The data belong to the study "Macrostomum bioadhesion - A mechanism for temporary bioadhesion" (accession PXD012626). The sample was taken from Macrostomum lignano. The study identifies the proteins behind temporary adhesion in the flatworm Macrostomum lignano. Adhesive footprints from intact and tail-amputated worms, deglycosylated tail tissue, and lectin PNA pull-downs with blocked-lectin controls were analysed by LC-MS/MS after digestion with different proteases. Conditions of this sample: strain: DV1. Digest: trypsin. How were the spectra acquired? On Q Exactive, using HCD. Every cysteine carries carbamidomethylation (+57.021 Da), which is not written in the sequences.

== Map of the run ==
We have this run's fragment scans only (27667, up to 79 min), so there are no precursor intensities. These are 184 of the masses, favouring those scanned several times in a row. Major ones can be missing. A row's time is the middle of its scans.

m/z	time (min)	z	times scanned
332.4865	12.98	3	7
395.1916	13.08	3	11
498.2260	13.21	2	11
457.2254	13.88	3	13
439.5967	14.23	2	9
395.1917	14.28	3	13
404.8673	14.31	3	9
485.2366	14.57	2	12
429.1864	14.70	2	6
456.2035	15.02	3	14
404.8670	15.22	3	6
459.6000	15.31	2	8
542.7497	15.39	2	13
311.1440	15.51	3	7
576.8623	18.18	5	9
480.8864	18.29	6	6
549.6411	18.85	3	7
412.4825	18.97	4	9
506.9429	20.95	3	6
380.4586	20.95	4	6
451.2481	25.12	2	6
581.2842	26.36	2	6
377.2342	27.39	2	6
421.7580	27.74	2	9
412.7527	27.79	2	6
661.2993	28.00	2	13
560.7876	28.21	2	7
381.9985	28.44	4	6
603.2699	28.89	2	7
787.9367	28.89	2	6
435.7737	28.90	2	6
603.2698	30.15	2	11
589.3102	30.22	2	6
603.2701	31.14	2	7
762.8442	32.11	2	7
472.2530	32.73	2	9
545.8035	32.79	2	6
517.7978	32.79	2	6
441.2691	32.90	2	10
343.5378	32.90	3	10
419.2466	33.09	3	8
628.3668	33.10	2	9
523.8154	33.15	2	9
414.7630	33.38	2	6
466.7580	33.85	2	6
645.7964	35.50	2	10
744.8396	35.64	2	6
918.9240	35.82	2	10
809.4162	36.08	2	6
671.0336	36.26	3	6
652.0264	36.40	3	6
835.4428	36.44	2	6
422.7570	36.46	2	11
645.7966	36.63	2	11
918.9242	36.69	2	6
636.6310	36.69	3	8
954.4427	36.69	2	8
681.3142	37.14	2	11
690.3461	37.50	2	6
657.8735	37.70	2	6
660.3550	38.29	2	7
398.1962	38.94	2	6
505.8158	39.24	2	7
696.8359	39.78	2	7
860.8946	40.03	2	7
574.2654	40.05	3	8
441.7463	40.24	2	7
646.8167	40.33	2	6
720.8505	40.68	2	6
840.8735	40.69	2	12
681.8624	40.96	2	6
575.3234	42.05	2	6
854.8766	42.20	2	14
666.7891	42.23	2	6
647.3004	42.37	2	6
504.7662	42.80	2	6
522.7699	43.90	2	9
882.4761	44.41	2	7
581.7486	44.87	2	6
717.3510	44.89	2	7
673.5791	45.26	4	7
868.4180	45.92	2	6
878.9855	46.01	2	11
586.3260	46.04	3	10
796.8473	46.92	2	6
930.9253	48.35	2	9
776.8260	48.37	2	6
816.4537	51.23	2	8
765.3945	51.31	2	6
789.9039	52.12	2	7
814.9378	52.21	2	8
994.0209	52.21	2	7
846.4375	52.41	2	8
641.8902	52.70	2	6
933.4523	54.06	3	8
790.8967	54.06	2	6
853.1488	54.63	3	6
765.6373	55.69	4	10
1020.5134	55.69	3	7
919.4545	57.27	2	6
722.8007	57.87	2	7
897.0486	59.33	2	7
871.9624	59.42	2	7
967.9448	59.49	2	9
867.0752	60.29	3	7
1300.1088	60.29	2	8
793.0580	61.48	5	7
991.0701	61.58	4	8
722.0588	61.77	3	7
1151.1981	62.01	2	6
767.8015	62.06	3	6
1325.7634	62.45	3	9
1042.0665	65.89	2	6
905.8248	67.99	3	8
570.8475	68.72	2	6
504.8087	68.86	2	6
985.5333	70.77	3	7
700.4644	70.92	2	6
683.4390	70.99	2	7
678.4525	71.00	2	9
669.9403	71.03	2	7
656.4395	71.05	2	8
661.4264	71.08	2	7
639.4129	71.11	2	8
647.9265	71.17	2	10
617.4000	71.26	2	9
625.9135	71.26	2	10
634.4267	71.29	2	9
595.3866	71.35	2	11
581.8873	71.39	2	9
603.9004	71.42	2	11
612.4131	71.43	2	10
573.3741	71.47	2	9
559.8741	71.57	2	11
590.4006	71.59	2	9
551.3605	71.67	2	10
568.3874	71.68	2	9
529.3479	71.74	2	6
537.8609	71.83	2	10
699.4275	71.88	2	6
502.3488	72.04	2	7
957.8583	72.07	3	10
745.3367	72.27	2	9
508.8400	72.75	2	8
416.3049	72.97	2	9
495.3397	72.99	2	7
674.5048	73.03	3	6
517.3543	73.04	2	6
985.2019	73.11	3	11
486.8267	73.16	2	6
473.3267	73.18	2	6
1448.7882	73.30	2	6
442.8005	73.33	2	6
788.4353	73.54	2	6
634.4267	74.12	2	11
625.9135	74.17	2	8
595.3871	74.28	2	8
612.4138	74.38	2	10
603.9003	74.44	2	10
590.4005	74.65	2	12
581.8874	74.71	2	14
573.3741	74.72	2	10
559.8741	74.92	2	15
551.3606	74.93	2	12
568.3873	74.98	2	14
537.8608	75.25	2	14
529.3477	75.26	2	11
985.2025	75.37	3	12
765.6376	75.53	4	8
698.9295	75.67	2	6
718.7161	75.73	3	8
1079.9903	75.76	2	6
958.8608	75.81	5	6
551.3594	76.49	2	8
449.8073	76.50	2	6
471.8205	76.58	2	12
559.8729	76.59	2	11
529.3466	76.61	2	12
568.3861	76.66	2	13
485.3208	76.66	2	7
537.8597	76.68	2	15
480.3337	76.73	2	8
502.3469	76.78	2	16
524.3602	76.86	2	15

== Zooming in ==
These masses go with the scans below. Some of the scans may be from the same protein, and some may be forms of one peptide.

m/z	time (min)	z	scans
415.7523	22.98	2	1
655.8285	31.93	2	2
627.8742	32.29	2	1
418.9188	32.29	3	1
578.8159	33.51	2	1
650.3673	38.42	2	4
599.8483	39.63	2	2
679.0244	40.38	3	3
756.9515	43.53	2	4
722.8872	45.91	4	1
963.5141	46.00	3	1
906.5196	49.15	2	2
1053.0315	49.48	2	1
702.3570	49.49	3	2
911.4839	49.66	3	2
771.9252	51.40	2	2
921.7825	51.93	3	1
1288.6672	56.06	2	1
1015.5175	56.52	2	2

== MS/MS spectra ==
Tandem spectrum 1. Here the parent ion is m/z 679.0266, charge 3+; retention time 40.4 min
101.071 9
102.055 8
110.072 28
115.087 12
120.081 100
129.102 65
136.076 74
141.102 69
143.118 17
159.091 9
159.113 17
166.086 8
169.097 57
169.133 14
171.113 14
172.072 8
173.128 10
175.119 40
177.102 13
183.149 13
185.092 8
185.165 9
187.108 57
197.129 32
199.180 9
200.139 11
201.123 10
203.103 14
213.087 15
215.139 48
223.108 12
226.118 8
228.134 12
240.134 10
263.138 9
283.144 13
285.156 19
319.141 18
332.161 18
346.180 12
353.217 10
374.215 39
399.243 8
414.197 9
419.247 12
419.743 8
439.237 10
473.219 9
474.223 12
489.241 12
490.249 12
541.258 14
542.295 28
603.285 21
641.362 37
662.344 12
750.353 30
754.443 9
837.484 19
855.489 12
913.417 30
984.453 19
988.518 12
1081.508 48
Identified fragments: 175.119 (y(1)+); 374.215 (y(3)+); 489.241 (y(4)+); 603.285 (y(5)+); 750.353 (y(6)+); 913.417 (y(7)+); 984.453 (y(8)+); 1081.508 (y(9)+); 541.258 (y(9)++); 542.295 (b(5)+); 641.362 (b(6)+); 754.443 (b(7)+); 855.489 (b(8)+); 263.138 (b(5)-NH3++); 837.484 (b(8)-H2O+); 419.247 (b(8)-H2O++); 141.102 (int. PA-CO); 143.118 (int. AV-CO); 169.097 (int. PA); 169.133 (int. VP-CO); 171.113 (int. AV); 173.128 (int. TV-CO); 197.129 (int. VP); 201.123 (int. TV); 215.139 (int. IT); 285.156 (int. NAV); 332.161 (int. PAY); 414.197 (int. VENA); 101.071 (Imm-Q); 102.055 (Imm-E); 120.081 (Imm-F); 136.076 (Imm-Y)
Proposed peptide: KVENAVITVPAYFNDAQR
How sure: very strong, 99%
Lower-ranked matches: n/a

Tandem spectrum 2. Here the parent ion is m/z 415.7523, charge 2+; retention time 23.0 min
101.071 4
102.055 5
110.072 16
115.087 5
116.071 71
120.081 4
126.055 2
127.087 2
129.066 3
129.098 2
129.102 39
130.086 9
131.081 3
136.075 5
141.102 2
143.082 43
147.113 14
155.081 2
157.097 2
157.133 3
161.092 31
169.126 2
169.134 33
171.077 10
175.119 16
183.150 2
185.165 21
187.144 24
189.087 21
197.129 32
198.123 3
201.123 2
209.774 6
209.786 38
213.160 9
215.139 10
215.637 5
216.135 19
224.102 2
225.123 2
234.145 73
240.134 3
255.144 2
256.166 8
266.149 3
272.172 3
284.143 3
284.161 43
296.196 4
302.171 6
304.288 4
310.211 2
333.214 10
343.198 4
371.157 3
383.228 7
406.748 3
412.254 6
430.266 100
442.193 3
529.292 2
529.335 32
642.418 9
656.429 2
Identified fragments: 147.113 (y(1)+); 234.145 (y(2)+); 333.214 (y(3)+); 430.266 (y(4)+); 215.637 (y(4)++); 529.335 (y(5)+); 642.418 (y(6)+); 189.087 (b(2)+); 302.171 (b(3)+); 129.102 (y(1)-H2O+); 130.086 (y(1)-NH3+); 216.135 (y(2)-H2O+); 412.254 (y(4)-H2O+); 256.166 (y(5)-H2O++); 171.077 (b(2)-H2O+); 284.161 (b(3)-H2O+); 383.228 (b(4)-H2O+); 161.092 (a(2)+); 406.748 (precursor-H2O++); 169.134 (int. VP-CO); 185.165 (int. IV-CO); 187.144 (int. TI-CO); 197.129 (int. VP); 213.160 (int. IV); 215.139 (int. TI); 296.196 (int. VPV); 310.211 (int. IVP)
Proposed peptide: STIVPVSK
How sure: very strong, 99%
Lower-ranked matches: n/a

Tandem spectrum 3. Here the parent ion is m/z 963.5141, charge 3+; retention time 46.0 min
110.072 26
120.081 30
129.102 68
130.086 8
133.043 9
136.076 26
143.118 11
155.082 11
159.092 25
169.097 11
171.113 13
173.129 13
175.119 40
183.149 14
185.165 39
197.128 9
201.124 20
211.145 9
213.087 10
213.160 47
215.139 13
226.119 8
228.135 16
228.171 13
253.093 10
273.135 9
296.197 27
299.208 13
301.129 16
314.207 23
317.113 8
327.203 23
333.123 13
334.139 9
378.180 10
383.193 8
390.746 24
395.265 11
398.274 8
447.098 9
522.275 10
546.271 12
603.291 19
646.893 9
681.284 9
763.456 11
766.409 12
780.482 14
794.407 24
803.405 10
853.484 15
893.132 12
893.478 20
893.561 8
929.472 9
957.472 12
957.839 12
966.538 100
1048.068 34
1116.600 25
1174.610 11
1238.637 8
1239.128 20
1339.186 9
Identified fragments: 175.119 (y(1)+); 780.482 (y(7)+); 390.746 (y(7)++); 893.561 (y(8)+); 646.893 (y(13)++); 853.484 (y(18)++); 966.538 (y(20)++); 1048.068 (y(21)++); 1116.600 (y(22)++); 1238.637 (y(24)++); 213.160 (b(2)+); 314.207 (b(3)+); 794.407 (b(7)+); 957.472 (b(8)+); 763.456 (y(7)-NH3+); 296.197 (b(3)-H2O+); 395.265 (b(4)-H2O+); 185.165 (a(2)+); 766.409 (a(7)+); 929.472 (a(8)+); 957.839 (precursor-NH3+++); 143.118 (int. GL-CO); 155.082 (int. PG); 171.113 (int. GL); 173.129 (int. TV-CO); 183.149 (int. LP-CO); 197.128 (int. VP); 201.124 (int. TV); 211.145 (int. LP); 215.139 (int. LT); 228.135 (int. GGL); 253.093 (int. DH); 273.135 (int. HY-CO); 301.129 (int. HY); 110.072 (Imm-H); 136.076 (Imm-Y); 1239.128 (y(24)++ isotope)
Proposed peptide: VLTVEDHYPEGGLGEAVAASLPGVPVRR
How sure: strong, 90%
Lower-ranked matches: n/a

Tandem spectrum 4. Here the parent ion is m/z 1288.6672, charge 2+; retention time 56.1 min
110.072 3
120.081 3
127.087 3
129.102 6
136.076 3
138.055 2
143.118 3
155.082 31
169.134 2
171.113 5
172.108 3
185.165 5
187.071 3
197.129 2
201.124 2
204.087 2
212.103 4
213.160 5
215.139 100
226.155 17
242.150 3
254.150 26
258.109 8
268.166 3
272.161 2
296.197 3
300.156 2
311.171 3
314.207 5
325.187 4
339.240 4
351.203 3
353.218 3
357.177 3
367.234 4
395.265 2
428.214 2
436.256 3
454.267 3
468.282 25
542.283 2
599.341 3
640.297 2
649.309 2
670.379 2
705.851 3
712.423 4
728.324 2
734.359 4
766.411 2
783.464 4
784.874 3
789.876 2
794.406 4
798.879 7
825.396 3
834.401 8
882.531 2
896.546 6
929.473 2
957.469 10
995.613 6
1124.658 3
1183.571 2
Compared with scan 3, the neutral mass is about 312.20 Da lighter. The peaks in common include scan 3's b(2)+, b(3)+, b(7)+ and b(8)+. Moved by the same mass: that scan's y(7)+ to 468.282 (y(5)+ here).
Identified fragments: 215.139 (y(2)+); 468.282 (y(5)+); 213.160 (b(2)+); 314.207 (b(3)+); 794.406 (b(7)+); 957.469 (b(8)+); 1183.571 (b(10)+); 705.851 (b(13)++); 734.359 (b(14)++); 798.879 (b(15)++); 834.401 (b(16)++); 197.129 (y(2)-H2O+); 353.218 (y(4)-H2O+); 296.197 (b(3)-H2O+); 395.265 (b(4)-H2O+); 789.876 (b(15)-H2O++); 825.396 (b(16)-H2O++); 185.165 (a(2)+); 766.411 (a(7)+); 929.473 (a(8)+); 127.087 (int. PG-CO); 143.118 (int. GL-CO); 155.082 (int. PG); 171.113 (int. GL); 187.071 (int. EG); 201.124 (int. TV); 242.150 (int. AVA); 254.150 (int. PGV); 258.109 (int. GEA); 268.166 (int. LPG); 272.161 (int. ASL); 300.156 (int. LGE); 351.203 (int. PGVP); 357.177 (int. EGGL); 367.234 (int. LPGV); 110.072 (Imm-H); 136.076 (Imm-Y)
Proposed peptide: VLTVEDHYPEGGLGEAVAASLPGVPV
How sure: strong, 85%
Lower-ranked matches: n/a

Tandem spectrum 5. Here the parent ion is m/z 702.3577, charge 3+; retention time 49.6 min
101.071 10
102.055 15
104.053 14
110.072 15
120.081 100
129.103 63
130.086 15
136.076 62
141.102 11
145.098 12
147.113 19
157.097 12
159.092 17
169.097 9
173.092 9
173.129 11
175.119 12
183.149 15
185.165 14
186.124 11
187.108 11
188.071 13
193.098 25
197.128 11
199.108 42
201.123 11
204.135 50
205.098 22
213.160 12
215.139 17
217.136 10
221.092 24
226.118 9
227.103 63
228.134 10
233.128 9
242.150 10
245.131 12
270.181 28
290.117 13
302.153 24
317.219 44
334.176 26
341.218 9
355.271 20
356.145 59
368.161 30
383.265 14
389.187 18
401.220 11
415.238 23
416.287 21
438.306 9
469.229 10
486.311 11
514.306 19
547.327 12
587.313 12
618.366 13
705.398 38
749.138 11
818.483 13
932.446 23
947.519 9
Identified fragments: 147.113 (y(1)+); 204.135 (y(2)+); 317.219 (y(3)+); 416.287 (y(4)+); 547.327 (y(5)+); 618.366 (y(6)+); 705.398 (y(7)+); 818.483 (y(8)+); 947.519 (y(9)+); 587.313 (y(11)++); 157.097 (b(2)+); 932.446 (b(9)+); 130.086 (y(1)-NH3+); 187.108 (y(2)-NH3+); 129.103 (a(2)+); 186.124 (a(3)+); 270.181 (int. VLG); 290.117 (int. SAM); 302.153 (int. AMV); 356.145 (int. PEE); 389.187 (int. SAMV); 401.220 (int. MVLG); 415.238 (int. AMVL); 469.229 (int. PEEI); 102.055 (Imm-E); 104.053 (Imm-M); 120.081 (Imm-F)
Proposed peptide: VGGENKEFAPEEISAMVLGK
How sure: very strong, 99%
Lower-ranked matches: n/a

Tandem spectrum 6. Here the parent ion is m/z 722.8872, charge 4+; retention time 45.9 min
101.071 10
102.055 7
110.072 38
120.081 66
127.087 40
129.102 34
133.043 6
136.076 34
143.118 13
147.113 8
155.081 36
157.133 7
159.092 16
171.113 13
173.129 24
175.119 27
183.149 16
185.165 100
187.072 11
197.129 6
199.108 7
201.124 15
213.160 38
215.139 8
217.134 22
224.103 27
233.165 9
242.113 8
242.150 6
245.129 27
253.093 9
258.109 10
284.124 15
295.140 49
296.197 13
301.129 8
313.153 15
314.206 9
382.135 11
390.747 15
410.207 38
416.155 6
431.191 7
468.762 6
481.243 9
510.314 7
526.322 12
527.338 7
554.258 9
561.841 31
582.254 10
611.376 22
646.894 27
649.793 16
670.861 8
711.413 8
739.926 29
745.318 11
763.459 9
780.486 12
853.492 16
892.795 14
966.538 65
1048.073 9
The same neutral mass as scan 3, at another charge and at about the same time. Recurring here: scan 3's b(3)+, y(1)+, y(7)+, y(7)++, y(13)++, y(18)++, y(20)++ and y(21)++.
Identified fragments: 175.119 (y(1)+); 527.338 (y(4)+); 780.486 (y(7)+); 390.747 (y(7)++); 526.322 (y(10)++); 561.841 (y(11)++); 611.376 (y(12)++); 646.894 (y(13)++); 711.413 (y(14)++); 739.926 (y(15)++); 853.492 (y(18)++); 966.538 (y(20)++); 1048.073 (y(21)++); 892.795 (y(26)+++); 213.160 (b(2)+); 314.206 (b(3)+); 510.314 (y(4)-NH3+); 763.459 (y(7)-NH3+); 296.197 (b(3)-H2O+); 185.165 (a(2)+); 127.087 (int. PG-CO); 143.118 (int. GL-CO); 155.081 (int. PG); 171.113 (int. GL); 173.129 (int. TV-CO); 187.072 (int. EG); 197.129 (int. VP); 201.124 (int. TV); 215.139 (int. LT); 242.150 (int. AVA); 253.093 (int. DH); 258.109 (int. GEA); 284.124 (int. PEG); 301.129 (int. HY); 382.135 (int. EDH); 416.155 (int. DHY); 102.055 (Imm-E); 110.072 (Imm-H); 136.076 (Imm-Y)
Proposed peptide: VLTVEDHYPEGGLGEAVAASLPGVPVRR
How sure: very strong, 99%
Lower-ranked matches: n/a

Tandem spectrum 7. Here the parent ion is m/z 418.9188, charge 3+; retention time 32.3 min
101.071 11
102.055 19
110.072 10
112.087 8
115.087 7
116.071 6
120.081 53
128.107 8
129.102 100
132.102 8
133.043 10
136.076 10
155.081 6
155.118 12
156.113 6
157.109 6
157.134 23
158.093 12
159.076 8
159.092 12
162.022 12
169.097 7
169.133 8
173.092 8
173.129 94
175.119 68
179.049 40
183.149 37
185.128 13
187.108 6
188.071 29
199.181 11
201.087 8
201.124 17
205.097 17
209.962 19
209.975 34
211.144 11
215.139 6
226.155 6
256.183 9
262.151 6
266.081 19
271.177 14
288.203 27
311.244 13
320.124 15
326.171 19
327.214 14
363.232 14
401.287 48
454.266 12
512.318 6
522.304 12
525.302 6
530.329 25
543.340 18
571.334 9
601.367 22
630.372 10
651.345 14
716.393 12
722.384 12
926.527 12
Identified fragments: 175.119 (y(1)+); 288.203 (y(2)+); 401.287 (y(3)+); 530.329 (y(4)+); 601.367 (y(5)+); 716.393 (y(6)+); 926.527 (y(8)+); 201.124 (b(2)+); 157.109 (y(1)-H2O+); 158.093 (y(1)-NH3+); 271.177 (y(2)-NH3+); 512.318 (y(4)-H2O+); 173.129 (a(2)+); 326.171 (int. PID); 454.266 (int. KPID); 102.055 (Imm-E); 112.087 (Imm-R-NH3)
Proposed peptide: TVKPIDAELLR
How sure: very strong, 99%
Lower-ranked matches: n/a

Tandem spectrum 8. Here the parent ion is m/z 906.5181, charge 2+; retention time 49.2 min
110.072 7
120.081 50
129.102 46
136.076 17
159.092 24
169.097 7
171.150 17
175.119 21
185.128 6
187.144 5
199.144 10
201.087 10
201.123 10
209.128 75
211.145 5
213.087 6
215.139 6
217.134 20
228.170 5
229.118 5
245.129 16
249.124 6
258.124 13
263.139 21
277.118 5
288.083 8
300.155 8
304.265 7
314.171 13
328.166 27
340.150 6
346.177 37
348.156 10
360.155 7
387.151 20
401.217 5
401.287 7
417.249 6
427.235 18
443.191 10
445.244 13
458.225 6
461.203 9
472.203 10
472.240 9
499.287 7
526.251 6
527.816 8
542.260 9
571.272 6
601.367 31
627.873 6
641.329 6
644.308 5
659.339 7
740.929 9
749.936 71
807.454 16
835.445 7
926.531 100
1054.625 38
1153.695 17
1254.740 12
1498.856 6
Relative to scan 7, the neutral mass is about 557.29 Da heavier. The peaks in common include that scan's y(1)+, y(3)+, y(5)+ and y(8)+.
Identified fragments: 175.119 (y(1)+); 401.287 (y(3)+); 601.367 (y(5)+); 926.531 (y(8)+); 1054.625 (y(9)+); 527.816 (y(9)++); 1153.695 (y(10)+); 1254.740 (y(11)+); 627.873 (y(11)++); 1498.856 (y(13)+); 749.936 (y(13)++); 807.454 (y(14)++); 199.144 (b(2)+); 314.171 (b(3)+); 659.339 (b(6)+); 740.929 (y(13)-H2O++); 641.329 (b(6)-H2O+); 171.150 (a(2)+); 201.087 (int. AE); 201.123 (int. TV); 211.145 (int. PI); 213.087 (int. DP); 217.134 (int. PF-CO); 228.170 (int. VK); 229.118 (int. ID); 245.129 (int. PF); 249.124 (int. FT); 300.155 (int. IDA); 328.166 (int. PFT-H2O); 346.177 (int. PFT); 360.155 (int. DPF); 445.244 (int. PFTV); 461.203 (int. DPFT); 526.251 (int. PIDAE); 120.081 (Imm-F)
Proposed peptide: VVDPFTVKPIDAELLR
How sure: very strong, 99%
Lower-ranked matches: n/a

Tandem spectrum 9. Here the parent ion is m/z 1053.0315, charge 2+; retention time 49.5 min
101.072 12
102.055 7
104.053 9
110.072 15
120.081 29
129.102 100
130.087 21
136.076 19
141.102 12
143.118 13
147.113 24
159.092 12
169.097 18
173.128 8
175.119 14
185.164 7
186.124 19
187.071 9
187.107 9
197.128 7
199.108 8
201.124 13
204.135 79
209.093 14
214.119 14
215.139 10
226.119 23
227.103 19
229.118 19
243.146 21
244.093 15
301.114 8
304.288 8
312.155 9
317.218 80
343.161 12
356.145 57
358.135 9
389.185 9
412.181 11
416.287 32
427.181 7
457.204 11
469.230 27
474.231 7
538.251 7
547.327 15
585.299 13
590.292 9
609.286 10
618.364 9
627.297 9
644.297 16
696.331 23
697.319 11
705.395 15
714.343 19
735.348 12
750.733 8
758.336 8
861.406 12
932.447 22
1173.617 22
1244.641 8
The same neutral mass as scan 5, in a different charge state and at about the same time. The peaks in common include scan 5's b(9)+, y(1)+, y(2)+, y(3)+, y(4)+, y(5)+, y(6)+ and y(7)+.
Identified fragments: 147.113 (y(1)+); 204.135 (y(2)+); 317.218 (y(3)+); 416.287 (y(4)+); 547.327 (y(5)+); 618.364 (y(6)+); 705.395 (y(7)+); 1173.617 (y(11)+); 214.119 (b(3)+); 343.161 (b(4)+); 457.204 (b(5)+); 585.299 (b(6)+); 714.343 (b(7)+); 861.406 (b(8)+); 932.447 (b(9)+); 644.297 (b(12)++); 130.087 (y(1)-NH3+); 187.107 (y(2)-NH3+); 696.331 (b(7)-H2O+); 697.319 (b(7)-NH3+); 735.348 (b(14)-H2O++); 129.102 (a(2)+); 186.124 (a(3)+); 141.102 (int. AP-CO); 169.097 (int. AP); 173.128 (int. IS-CO); 187.071 (int. GE); 199.108 (int. PE-CO); 201.124 (int. IS); 209.093 (int. PE-H2O); 227.103 (int. PE); 243.146 (int. NK); 244.093 (int. EN); 301.114 (int. GEN); 356.145 (int. PEE); 358.135 (int. GGEN); 389.185 (int. SAMV); 427.181 (int. APEE); 469.230 (int. PEEI); 627.297 (int. PEEISA); 102.055 (Imm-E); 104.053 (Imm-M); 120.081 (Imm-F)
Proposed peptide: VGGENKEFAPEEISAMVLGK
How sure: very strong, 99%
Lower-ranked matches: n/a

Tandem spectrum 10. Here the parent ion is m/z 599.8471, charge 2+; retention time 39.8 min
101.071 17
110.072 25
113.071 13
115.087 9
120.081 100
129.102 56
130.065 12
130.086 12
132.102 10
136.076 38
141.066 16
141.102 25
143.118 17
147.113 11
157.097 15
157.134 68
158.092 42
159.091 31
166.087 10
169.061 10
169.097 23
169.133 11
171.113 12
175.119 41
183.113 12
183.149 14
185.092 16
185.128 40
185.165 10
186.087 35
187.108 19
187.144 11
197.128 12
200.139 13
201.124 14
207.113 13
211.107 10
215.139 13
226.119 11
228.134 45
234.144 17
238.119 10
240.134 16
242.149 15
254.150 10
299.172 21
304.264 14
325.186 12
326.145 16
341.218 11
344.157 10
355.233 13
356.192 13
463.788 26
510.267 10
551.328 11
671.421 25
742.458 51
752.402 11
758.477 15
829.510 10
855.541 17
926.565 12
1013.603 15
Identified fragments: 175.119 (y(1)+); 671.421 (y(6)+); 742.458 (y(7)+); 855.541 (y(8)+); 1013.603 (y(10)+); 186.087 (b(2)+); 344.157 (b(4)+); 169.061 (b(2)-NH3+); 326.145 (b(4)-H2O+); 510.267 (b(6)-H2O+); 158.092 (a(2)+); 242.149 (int. IAG); 355.233 (int. IAGL); 356.192 (int. AGLN)
Proposed peptide: NAGTIAGLNVLR
How sure: strong, 90%
Lower-ranked matches: n/a

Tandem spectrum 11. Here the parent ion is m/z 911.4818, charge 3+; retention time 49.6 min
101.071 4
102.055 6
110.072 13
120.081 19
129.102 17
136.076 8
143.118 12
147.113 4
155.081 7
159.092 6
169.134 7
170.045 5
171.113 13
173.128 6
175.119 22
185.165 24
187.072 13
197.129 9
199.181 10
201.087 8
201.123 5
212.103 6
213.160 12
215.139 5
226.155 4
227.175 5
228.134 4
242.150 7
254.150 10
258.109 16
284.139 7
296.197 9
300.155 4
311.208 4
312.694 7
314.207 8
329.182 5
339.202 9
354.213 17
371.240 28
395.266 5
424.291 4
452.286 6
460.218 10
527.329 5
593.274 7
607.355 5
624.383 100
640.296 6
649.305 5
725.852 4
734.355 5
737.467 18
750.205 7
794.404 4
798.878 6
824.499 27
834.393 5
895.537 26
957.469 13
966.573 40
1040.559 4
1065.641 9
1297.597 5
Compared with scan 6, this peptide measures about 156.10 Da lighter. Recurring here: that scan's b(2)+, b(3)+ and y(1)+. Shifted by that mass, divided by the ion's charge: that scan's y(4)+ to 371.240 (y(3)+ here), y(7)+ to 624.383 (y(6)+ here), y(7)++ to 312.694 (y(6)++ here).
Identified fragments: 175.119 (y(1)+); 371.240 (y(3)+); 527.329 (y(5)+); 624.383 (y(6)+); 312.694 (y(6)++); 737.467 (y(7)+); 824.499 (y(8)+); 895.537 (y(9)+); 966.573 (y(10)+); 1065.641 (y(11)+); 213.160 (b(2)+); 314.207 (b(3)+); 794.404 (b(7)+); 957.469 (b(8)+); 1297.597 (b(12)+); 649.305 (b(12)++); 734.355 (b(14)++); 798.878 (b(15)++); 834.393 (b(16)++); 354.213 (y(3)-NH3+); 607.355 (y(6)-NH3+); 296.197 (b(3)-H2O+); 395.266 (b(4)-H2O+); 640.296 (b(12)-H2O++); 185.165 (a(2)+); 143.118 (int. GL-CO); 155.081 (int. PG); 169.134 (int. VP-CO); 171.113 (int. GL); 173.128 (int. TV-CO); 187.072 (int. EG); 197.129 (int. VP); 201.087 (int. EA); 201.123 (int. TV); 215.139 (int. LT); 228.134 (int. GGL); 242.150 (int. AVA); 254.150 (int. PGV); 258.109 (int. GEA); 300.155 (int. LGE); 329.182 (int. VAAS); 102.055 (Imm-E); 110.072 (Imm-H); 136.076 (Imm-Y)
Proposed peptide: VLTVEDHYPEGGLGEAVAASLPGVPVR
How sure: very strong, 99%
Lower-ranked matches: n/a

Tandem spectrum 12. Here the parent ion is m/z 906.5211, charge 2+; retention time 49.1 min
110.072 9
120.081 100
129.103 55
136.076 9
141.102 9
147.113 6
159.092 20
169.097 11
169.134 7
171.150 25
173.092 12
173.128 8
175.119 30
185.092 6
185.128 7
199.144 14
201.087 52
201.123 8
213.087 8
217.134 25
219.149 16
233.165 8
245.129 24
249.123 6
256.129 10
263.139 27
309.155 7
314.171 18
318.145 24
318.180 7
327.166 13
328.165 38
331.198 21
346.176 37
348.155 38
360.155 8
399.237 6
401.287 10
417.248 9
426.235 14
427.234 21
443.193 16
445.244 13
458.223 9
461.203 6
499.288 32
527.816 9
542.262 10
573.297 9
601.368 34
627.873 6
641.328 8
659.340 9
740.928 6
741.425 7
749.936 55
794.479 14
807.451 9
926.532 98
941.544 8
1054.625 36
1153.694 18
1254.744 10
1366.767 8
Same precursor as scan 8 and at about the same time. Shared peaks include scan 8's y(8)+, y(9)+, y(9)++, y(10)+, y(11)+, y(11)++, y(13)++ and y(14)++.
Identified fragments: 175.119 (y(1)+); 401.287 (y(3)+); 601.368 (y(5)+); 926.532 (y(8)+); 1054.625 (y(9)+); 527.816 (y(9)++); 1153.694 (y(10)+); 1254.744 (y(11)+); 627.873 (y(11)++); 749.936 (y(13)++); 807.451 (y(14)++); 199.144 (b(2)+); 314.171 (b(3)+); 659.340 (b(6)+); 740.928 (y(13)-H2O++); 741.425 (y(13)-NH3++); 641.328 (b(6)-H2O+); 171.150 (a(2)+); 173.092 (int. AE-CO); 173.128 (int. TV-CO); 185.092 (int. DP-CO); 201.087 (int. AE); 201.123 (int. TV); 213.087 (int. DP); 217.134 (int. PF-CO); 245.129 (int. PF); 249.123 (int. FT); 328.165 (int. PFT-H2O); 346.176 (int. PFT); 360.155 (int. DPF); 445.244 (int. PFTV); 461.203 (int. DPFT); 120.081 (Imm-F)
Proposed peptide: VVDPFTVKPIDAELLR
How sure: very strong, 99%
Lower-ranked matches: n/a

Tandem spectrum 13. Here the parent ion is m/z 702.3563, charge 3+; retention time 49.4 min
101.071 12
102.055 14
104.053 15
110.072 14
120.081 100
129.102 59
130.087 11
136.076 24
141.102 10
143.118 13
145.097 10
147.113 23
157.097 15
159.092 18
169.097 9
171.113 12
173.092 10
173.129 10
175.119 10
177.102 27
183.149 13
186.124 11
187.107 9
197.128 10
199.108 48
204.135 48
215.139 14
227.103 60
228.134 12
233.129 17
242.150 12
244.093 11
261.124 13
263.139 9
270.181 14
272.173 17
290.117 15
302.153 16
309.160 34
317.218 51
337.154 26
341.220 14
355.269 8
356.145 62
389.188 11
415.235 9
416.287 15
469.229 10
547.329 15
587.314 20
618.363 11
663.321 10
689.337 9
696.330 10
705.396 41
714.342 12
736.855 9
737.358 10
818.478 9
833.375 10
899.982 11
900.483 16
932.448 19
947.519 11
Same neutral mass as scan 9, in a different charge state and at about the same time. Recurring here: scan 9's b(9)+, y(1)+, y(2)+, y(3)+, y(4)+, y(5)+, y(6)+ and y(7)+.
Identified fragments: 147.113 (y(1)+); 204.135 (y(2)+); 317.218 (y(3)+); 416.287 (y(4)+); 547.329 (y(5)+); 618.363 (y(6)+); 705.396 (y(7)+); 818.478 (y(8)+); 947.519 (y(9)+); 587.314 (y(11)++); 157.097 (b(2)+); 714.342 (b(7)+); 932.448 (b(9)+); 130.087 (y(1)-NH3+); 187.107 (y(2)-NH3+); 696.330 (b(7)-H2O+); 129.102 (a(2)+); 186.124 (a(3)+); 141.102 (int. AP-CO); 143.118 (int. LG-CO); 169.097 (int. AP); 171.113 (int. LG); 199.108 (int. PE-CO); 227.103 (int. PE); 244.093 (int. EN); 270.181 (int. VLG); 290.117 (int. SAM); 302.153 (int. AMV); 356.145 (int. PEE); 389.188 (int. SAMV); 415.235 (int. AMVL); 469.229 (int. PEEI); 102.055 (Imm-E); 104.053 (Imm-M); 120.081 (Imm-F)
Proposed peptide: VGGENKEFAPEEISAMVLGK
How sure: very strong, 99%
Lower-ranked matches: n/a

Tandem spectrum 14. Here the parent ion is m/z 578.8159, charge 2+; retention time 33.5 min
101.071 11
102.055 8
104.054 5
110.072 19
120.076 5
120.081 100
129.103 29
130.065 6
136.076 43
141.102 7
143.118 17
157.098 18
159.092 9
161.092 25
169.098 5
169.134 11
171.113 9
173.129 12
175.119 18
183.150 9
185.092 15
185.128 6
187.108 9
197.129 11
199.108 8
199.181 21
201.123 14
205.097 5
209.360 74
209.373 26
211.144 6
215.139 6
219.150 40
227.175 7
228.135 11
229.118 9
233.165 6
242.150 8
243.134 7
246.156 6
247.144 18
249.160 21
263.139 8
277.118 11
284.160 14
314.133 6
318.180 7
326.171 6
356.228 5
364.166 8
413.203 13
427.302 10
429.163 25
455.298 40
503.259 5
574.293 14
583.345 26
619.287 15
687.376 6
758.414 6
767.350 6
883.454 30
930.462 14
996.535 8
Identified fragments: 175.119 (y(1)+); 246.156 (y(2)+); 503.259 (y(5)+); 574.293 (y(6)+); 687.376 (y(7)+); 758.414 (y(8)+); 930.462 (y(10)+); 227.175 (b(2)+); 583.345 (b(6)+); 199.181 (a(2)+); 102.055 (Imm-E)
Proposed peptide: LLGDALAAGEAR
How sure: strong, 85%
Lower-ranked matches: n/a

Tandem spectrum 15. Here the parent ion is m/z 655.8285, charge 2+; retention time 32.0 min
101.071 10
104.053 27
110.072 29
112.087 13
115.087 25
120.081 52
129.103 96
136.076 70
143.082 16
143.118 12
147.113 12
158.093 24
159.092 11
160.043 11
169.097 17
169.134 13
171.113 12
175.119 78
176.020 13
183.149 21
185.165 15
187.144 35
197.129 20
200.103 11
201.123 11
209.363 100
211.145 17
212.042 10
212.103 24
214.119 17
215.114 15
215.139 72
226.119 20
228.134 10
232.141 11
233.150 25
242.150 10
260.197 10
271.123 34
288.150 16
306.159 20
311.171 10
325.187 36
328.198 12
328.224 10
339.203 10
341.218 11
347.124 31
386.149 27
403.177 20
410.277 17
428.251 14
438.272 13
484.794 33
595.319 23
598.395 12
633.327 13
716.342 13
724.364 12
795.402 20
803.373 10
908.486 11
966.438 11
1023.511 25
Identified fragments: 175.119 (y(1)+); 232.141 (y(2)+); 595.319 (y(5)+); 724.364 (y(6)+); 795.402 (y(7)+); 908.486 (y(8)+); 1023.511 (y(9)+); 288.150 (b(2)+); 403.177 (b(3)+); 716.342 (b(6)+); 803.373 (b(7)+); 966.438 (b(8)+); 158.093 (y(1)-NH3+); 215.114 (y(2)-NH3+); 328.198 (y(3)-NH3+); 271.123 (b(2)-NH3+); 386.149 (b(3)-NH3+); 104.053 (Imm-M); 112.087 (Imm-R-NH3); 136.076 (Imm-Y)
Proposed peptide: MRDIAESYLGR
How sure: very strong, 99%
Lower-ranked matches: n/a

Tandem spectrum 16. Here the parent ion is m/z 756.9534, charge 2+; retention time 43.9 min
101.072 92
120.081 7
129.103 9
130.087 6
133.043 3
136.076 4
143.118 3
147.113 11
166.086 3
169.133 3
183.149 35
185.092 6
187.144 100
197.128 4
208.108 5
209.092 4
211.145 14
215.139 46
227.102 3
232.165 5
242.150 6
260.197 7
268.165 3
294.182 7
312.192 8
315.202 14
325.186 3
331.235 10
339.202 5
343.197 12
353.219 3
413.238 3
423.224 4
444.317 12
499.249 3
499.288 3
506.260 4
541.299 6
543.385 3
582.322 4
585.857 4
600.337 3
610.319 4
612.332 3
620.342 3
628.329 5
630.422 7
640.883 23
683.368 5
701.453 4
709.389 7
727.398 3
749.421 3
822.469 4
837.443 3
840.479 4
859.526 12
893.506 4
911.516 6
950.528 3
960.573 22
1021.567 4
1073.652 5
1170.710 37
Identified fragments: 147.113 (y(1)+); 260.197 (y(2)+); 331.235 (y(3)+); 444.317 (y(4)+); 543.385 (y(5)+); 630.422 (y(6)+); 701.453 (y(7)+); 859.526 (y(9)+); 960.573 (y(10)+); 1073.652 (y(11)+); 1170.710 (y(12)+); 585.857 (y(12)++); 215.139 (b(2)+); 343.197 (b(3)+); 129.103 (y(1)-H2O+); 130.087 (y(1)-NH3+); 640.883 (y(13)-H2O++); 197.128 (b(2)-H2O+); 325.186 (b(3)-H2O+); 423.224 (b(4)-NH3+); 187.144 (a(2)+); 315.202 (a(3)+); 183.149 (int. PI-CO); 211.145 (int. PI); 242.150 (int. LQ); 294.182 (int. PIT-H2O); 312.192 (int. PIT); 339.202 (int. LQP); 413.238 (int. PITT); 541.299 (int. PITTGA); 101.072 (Imm-Q)
Proposed peptide: TLQPITTGASVLAIK
How sure: very strong, 99%
Lower-ranked matches: n/a

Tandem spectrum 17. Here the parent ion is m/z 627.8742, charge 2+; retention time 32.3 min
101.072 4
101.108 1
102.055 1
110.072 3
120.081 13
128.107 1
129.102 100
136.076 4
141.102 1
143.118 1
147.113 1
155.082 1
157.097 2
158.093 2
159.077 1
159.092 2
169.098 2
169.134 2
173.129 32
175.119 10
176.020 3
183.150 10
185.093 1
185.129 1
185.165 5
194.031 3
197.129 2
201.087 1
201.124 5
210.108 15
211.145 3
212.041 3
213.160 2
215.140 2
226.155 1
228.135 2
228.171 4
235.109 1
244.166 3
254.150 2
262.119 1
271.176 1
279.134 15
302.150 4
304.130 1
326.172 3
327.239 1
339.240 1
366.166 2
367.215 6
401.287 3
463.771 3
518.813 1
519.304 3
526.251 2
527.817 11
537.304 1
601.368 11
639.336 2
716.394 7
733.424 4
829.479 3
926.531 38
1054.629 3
The same neutral mass as scan 7, in a different charge state and at about the same time. Shared peaks include that scan's b(2)+, y(1)+, y(3)+, y(5)+, y(6)+ and y(8)+.
Identified fragments: 175.119 (y(1)+); 401.287 (y(3)+); 601.368 (y(5)+); 716.394 (y(6)+); 829.479 (y(7)+); 926.531 (y(8)+); 463.771 (y(8)++); 1054.629 (y(9)+); 527.817 (y(9)++); 201.124 (b(2)+); 158.093 (y(1)-NH3+); 271.176 (y(2)-NH3+); 518.813 (y(9)-H2O++); 519.304 (y(9)-NH3++); 173.129 (a(2)+); 326.172 (int. PID); 339.240 (int. KPI); 526.251 (int. PIDAE); 639.336 (int. PIDAEL); 101.108 (Imm-K); 102.055 (Imm-E)
Proposed peptide: TVKPIDAELLR
How sure: very strong, 99%
Lower-ranked matches: n/a

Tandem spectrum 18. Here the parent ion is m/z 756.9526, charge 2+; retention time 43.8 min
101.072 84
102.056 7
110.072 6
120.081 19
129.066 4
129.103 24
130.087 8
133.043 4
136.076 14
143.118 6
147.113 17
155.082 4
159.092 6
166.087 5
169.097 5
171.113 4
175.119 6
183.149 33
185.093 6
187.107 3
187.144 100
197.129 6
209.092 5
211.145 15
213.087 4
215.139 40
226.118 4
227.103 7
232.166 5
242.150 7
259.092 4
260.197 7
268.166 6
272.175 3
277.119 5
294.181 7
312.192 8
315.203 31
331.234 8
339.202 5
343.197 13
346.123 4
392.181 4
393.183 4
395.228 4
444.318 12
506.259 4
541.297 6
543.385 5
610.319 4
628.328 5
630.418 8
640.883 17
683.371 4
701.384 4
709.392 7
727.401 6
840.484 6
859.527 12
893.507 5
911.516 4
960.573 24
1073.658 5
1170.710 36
The same precursor as scan 16 and at about the same time. The peaks in common include that scan's y(3)+, y(4)+, y(5)+, y(6)+, y(9)+, y(10)+, y(11)+ and y(12)+.
Identified fragments: 147.113 (y(1)+); 260.197 (y(2)+); 331.234 (y(3)+); 444.318 (y(4)+); 543.385 (y(5)+); 630.418 (y(6)+); 859.527 (y(9)+); 960.573 (y(10)+); 1073.658 (y(11)+); 1170.710 (y(12)+); 215.139 (b(2)+); 343.197 (b(3)+); 129.103 (y(1)-H2O+); 130.087 (y(1)-NH3+); 640.883 (y(13)-H2O++); 197.129 (b(2)-H2O+); 187.144 (a(2)+); 315.203 (a(3)+); 129.066 (int. GA); 169.097 (int. SV-H2O); 183.149 (int. PI-CO); 187.107 (int. SV); 211.145 (int. PI); 226.118 (int. QP); 242.150 (int. LQ); 294.181 (int. PIT-H2O); 312.192 (int. PIT); 339.202 (int. LQP); 541.297 (int. PITTGA); 101.072 (Imm-Q)
Proposed peptide: TLQPITTGASVLAIK
How sure: very strong, 99%
Lower-ranked matches: n/a

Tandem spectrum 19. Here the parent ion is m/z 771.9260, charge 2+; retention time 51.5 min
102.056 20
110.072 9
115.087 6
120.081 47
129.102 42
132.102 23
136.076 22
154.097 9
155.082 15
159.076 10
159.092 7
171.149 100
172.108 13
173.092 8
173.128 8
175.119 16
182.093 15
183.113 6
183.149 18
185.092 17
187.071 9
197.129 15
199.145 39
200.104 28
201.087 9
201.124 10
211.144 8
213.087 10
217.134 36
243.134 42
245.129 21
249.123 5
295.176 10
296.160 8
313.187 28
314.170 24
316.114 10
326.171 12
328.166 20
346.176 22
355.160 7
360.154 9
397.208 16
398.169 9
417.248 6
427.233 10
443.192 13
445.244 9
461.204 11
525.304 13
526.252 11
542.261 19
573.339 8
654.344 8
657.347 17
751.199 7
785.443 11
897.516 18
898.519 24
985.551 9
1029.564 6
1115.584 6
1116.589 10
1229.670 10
Relative to scan 8, this peptide measures about 269.18 Da lighter. Recurring here: scan 8's b(2)+ and b(3)+. Moved by the same mass: that scan's y(3)+ to 132.102 (y(1)+ here), y(8)+ to 657.347 (y(6)+ here), y(9)+ to 785.443 (y(7)+ here), y(11)+ to 985.551 (y(9)+ here), y(13)+ to 1229.670 (y(11)+ here).
Identified fragments: 132.102 (y(1)+); 657.347 (y(6)+); 785.443 (y(7)+); 985.551 (y(9)+); 1229.670 (y(11)+); 199.145 (b(2)+); 314.170 (b(3)+); 243.134 (y(2)-H2O+); 296.160 (b(3)-H2O+); 171.149 (a(2)+); 316.114 (int. DAE); 326.171 (int. PID); 328.166 (int. PFT-H2O); 346.176 (int. PFT); 360.154 (int. DPF); 397.208 (int. PIDA); 445.244 (int. PFTV); 461.204 (int. DPFT); 526.252 (int. PIDAE); 573.339 (int. PFTVK); 102.056 (Imm-E); 120.081 (Imm-F)
Proposed peptide: VVDPFTVKPIDAEL
How sure: moderate, 80%
Lower-ranked matches: n/a

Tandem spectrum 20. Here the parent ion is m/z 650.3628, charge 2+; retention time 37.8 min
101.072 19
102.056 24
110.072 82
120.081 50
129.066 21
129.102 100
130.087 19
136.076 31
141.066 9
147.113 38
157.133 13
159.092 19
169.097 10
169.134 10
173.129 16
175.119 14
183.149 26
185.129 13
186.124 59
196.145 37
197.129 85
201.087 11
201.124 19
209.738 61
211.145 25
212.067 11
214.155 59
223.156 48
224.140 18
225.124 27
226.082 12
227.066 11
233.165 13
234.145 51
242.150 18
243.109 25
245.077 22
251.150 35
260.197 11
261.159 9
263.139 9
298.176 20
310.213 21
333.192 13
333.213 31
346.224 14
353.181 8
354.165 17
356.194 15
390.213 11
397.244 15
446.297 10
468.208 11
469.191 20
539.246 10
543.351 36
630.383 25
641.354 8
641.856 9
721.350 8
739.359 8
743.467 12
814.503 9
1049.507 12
Identified fragments: 147.113 (y(1)+); 234.145 (y(2)+); 333.213 (y(3)+); 446.297 (y(4)+); 543.351 (y(5)+); 630.383 (y(6)+); 743.467 (y(7)+); 814.503 (y(8)+); 242.150 (b(2)+); 129.102 (y(1)-H2O+); 130.087 (y(1)-NH3+); 224.140 (b(2)-H2O+); 225.124 (b(2)-NH3+); 353.181 (b(3)-H2O+); 354.165 (b(3)-NH3+); 468.208 (b(4)-H2O+); 469.191 (b(4)-NH3+); 539.246 (b(5)-H2O+); 739.359 (b(7)-H2O+); 101.072 (a(1)+); 214.155 (a(2)+); 641.354 (precursor-H2O++); 298.176 (int. LSP); 310.213 (int. PIV); 397.244 (int. SPIV); 102.056 (Imm-E); 641.856 (precursor-H2O++ isotope)
Proposed peptide: QLEDALSPIVSK
How sure: very strong, 99%
Lower-ranked matches: n/a

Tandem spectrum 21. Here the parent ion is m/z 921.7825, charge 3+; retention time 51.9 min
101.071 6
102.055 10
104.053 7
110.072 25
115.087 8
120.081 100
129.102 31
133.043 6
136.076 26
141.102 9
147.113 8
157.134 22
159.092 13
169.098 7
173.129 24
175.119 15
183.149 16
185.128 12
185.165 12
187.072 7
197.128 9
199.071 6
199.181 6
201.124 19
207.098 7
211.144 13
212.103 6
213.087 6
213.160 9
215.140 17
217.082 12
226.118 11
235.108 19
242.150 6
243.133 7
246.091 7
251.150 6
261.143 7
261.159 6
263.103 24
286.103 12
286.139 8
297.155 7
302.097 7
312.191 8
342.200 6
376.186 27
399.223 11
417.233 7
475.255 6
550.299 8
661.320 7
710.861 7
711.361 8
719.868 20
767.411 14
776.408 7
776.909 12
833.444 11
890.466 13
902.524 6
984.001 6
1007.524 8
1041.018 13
Identified fragments: 185.128 (b(2)+); 719.868 (b(14)++); 776.408 (b(15)++); 890.466 (b(17)++); 1041.018 (b(20)++); 102.055 (y(1)-H2O+); 215.140 (y(2)-H2O+); 710.861 (b(14)-H2O++); 711.361 (b(14)-NH3++); 767.411 (b(15)-H2O++); 157.134 (a(2)+); 286.139 (int. IDG); 302.097 (int. DGE); 342.200 (int. LID); 399.223 (int. LIDG); 110.072 (Imm-H); 120.081 (Imm-F); 776.909 (b(15)++ isotope)
Proposed peptide: ALSSAHTARVEVESLIDGEDFSESLT
How sure: weak, 60%
Lower-ranked matches: n/a

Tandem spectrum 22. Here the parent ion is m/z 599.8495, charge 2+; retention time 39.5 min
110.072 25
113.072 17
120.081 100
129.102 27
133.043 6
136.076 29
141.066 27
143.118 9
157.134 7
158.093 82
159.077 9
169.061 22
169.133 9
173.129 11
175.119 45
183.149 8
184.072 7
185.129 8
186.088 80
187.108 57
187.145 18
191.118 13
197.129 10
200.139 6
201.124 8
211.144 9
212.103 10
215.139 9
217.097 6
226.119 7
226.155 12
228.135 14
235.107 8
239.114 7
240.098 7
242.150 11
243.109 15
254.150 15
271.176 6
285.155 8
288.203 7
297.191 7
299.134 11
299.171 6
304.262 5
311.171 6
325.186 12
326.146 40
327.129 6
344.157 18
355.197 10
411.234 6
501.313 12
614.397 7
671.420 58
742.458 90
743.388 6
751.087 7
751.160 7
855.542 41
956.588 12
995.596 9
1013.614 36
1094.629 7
The same precursor as scan 10 and at about the same time. Recurring here: scan 10's b(2)+, b(4)+, y(1)+, y(6)+, y(7)+, y(8)+ and y(10)+.
Identified fragments: 175.119 (y(1)+); 288.203 (y(2)+); 501.313 (y(4)+); 614.397 (y(5)+); 671.420 (y(6)+); 742.458 (y(7)+); 855.542 (y(8)+); 956.588 (y(9)+); 1013.614 (y(10)+); 186.088 (b(2)+); 243.109 (b(3)+); 344.157 (b(4)+); 271.176 (y(2)-NH3+); 995.596 (y(10)-H2O+); 169.061 (b(2)-NH3+); 326.146 (b(4)-H2O+); 327.129 (b(4)-NH3+); 158.093 (a(2)+); 141.066 (int. GT-H2O); 157.134 (int. IA-CO); 159.077 (int. GT); 185.129 (int. IA); 187.145 (int. TI-CO); 197.129 (int. TI-H2O); 200.139 (int. LN-CO); 215.139 (int. TI); 228.135 (int. LN); 242.150 (int. IAG); 285.155 (int. GLN)
Proposed peptide: NAGTIAGLNVLR
How sure: very strong, 99%
Lower-ranked matches: n/a

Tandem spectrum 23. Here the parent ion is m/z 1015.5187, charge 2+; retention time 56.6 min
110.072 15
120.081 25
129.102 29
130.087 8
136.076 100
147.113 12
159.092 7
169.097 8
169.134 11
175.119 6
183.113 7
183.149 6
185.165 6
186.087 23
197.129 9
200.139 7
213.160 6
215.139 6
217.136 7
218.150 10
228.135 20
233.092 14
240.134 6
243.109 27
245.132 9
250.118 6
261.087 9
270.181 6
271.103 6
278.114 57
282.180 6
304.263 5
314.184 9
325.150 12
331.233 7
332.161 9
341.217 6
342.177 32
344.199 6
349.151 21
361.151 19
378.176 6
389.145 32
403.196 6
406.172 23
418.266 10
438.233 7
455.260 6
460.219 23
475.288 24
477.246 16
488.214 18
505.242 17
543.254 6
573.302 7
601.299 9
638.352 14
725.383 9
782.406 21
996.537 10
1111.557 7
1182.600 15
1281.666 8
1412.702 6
Identified fragments: 147.113 (y(1)+); 218.150 (y(2)+); 331.233 (y(3)+); 418.266 (y(4)+); 475.288 (y(5)+); 638.352 (y(6)+); 725.383 (y(7)+); 782.406 (y(8)+); 996.537 (y(10)+); 1111.557 (y(11)+); 1182.600 (y(12)+); 1281.666 (y(13)+); 1412.702 (y(14)+); 278.114 (b(2)+); 349.151 (b(3)+); 406.172 (b(4)+); 505.242 (b(5)+); 129.102 (y(1)-H2O+); 130.087 (y(1)-NH3+); 200.139 (y(2)-H2O+); 261.087 (b(2)-NH3+); 389.145 (b(4)-NH3+); 488.214 (b(5)-NH3+); 601.299 (b(6)-NH3+); 250.118 (a(2)+); 378.176 (a(4)+); 477.246 (a(5)+); 185.165 (int. VI-CO); 186.087 (int. NA); 197.129 (int. TL-H2O); 213.160 (int. VI); 215.139 (int. TL); 217.136 (int. IM-CO); 228.135 (int. AGV); 243.109 (int. NAG); 245.132 (int. IM); 270.181 (int. GVI); 341.217 (int. AGVI); 342.177 (int. NAGV); 344.199 (int. VIM); 136.076 (Imm-Y)
Proposed peptide: YNAGVIMVADTLGSYGSLAK
How sure: very strong, 99%
Lower-ranked matches: n/a

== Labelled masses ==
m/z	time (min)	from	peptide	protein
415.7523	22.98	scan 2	STIVPVSK	Endoplasmic reticulum chaperone BIP (A0A1I8IVM0)
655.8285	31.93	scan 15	MRDIAESYLGR	Endoplasmic reticulum chaperone BIP (A0A1I8IVM0)
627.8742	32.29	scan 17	TVKPIDAELLR	transketolase (A0A267FS13)
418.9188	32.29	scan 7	TVKPIDAELLR	transketolase (A0A267FS13)
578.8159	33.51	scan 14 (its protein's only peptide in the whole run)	LLGDALAAGEAR	DDHD domain-containing protein (A0A267EGU6) (rests on one peptide)
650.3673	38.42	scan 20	QLEDALSPIVSK	Endoplasmic reticulum chaperone BIP (A0A1I8IVM0)
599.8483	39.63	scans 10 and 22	NAGTIAGLNVLR	Endoplasmic reticulum chaperone BIP (A0A1I8IVM0)
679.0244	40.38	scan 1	KVENAVITVPAYFNDAQR	Endoplasmic reticulum chaperone BIP (A0A1I8IVM0)
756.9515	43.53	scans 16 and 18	TLQPITTGASVLAIK	Proteasome subunit beta (A0A1I8JBW3)
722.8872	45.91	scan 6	VLTVEDHYPEGGLGEAVAASLPGVPVRR	transketolase (A0A267FS13)
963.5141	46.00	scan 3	VLTVEDHYPEGGLGEAVAASLPGVPVRR	transketolase (A0A267FS13)
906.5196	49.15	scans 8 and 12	VVDPFTVKPIDAELLR	transketolase (A0A267FS13)
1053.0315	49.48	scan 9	VGGENKEFAPEEISAMVLGK	Endoplasmic reticulum chaperone BIP (A0A1I8IVM0)
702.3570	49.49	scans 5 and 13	VGGENKEFAPEEISAMVLGK	Endoplasmic reticulum chaperone BIP (A0A1I8IVM0)
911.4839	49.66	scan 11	VLTVEDHYPEGGLGEAVAASLPGVPVR	transketolase (A0A267FS13)
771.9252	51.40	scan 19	VVDPFTVKPIDAEL (uncertain)	transketolase (A0A267FS13), if the peptide is right
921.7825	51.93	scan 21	ALSSAHTARVEVESLIDGEDFSESLT (uncertain)	Endoplasmic reticulum chaperone BIP (A0A1I8IVM0), if the peptide is right
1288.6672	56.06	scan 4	VLTVEDHYPEGGLGEAVAASLPGVPV	transketolase (A0A267FS13)
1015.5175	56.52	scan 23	YNAGVIMVADTLGSYGSLAK	Proteasome subunit beta (A0A1I8JBW3)

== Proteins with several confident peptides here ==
- Scans 1, 2, 5, 9, 10, 13, 15, 20 and 22: 6 peptides of Endoplasmic reticulum chaperone BIP (A0A1I8IVM0). These scans cover residues 344-392, 397-408, 549-556 and 834-845 of its 1155 residues. Scan 21 may belong here too.
- Scans 3, 4, 6, 7, 8, 11, 12 and 17: 5 peptides of transketolase (BOX15_Mlig009967g1, A0A267FS13). These scans cover residues 495-510 and 520-547 of its 582 residues. Scan 19 may belong here too.
- Scans 16, 18 and 23: 2 peptides of Proteasome subunit beta (A0A1I8JBW3). These scans cover residues 41-75 of its 264 residues.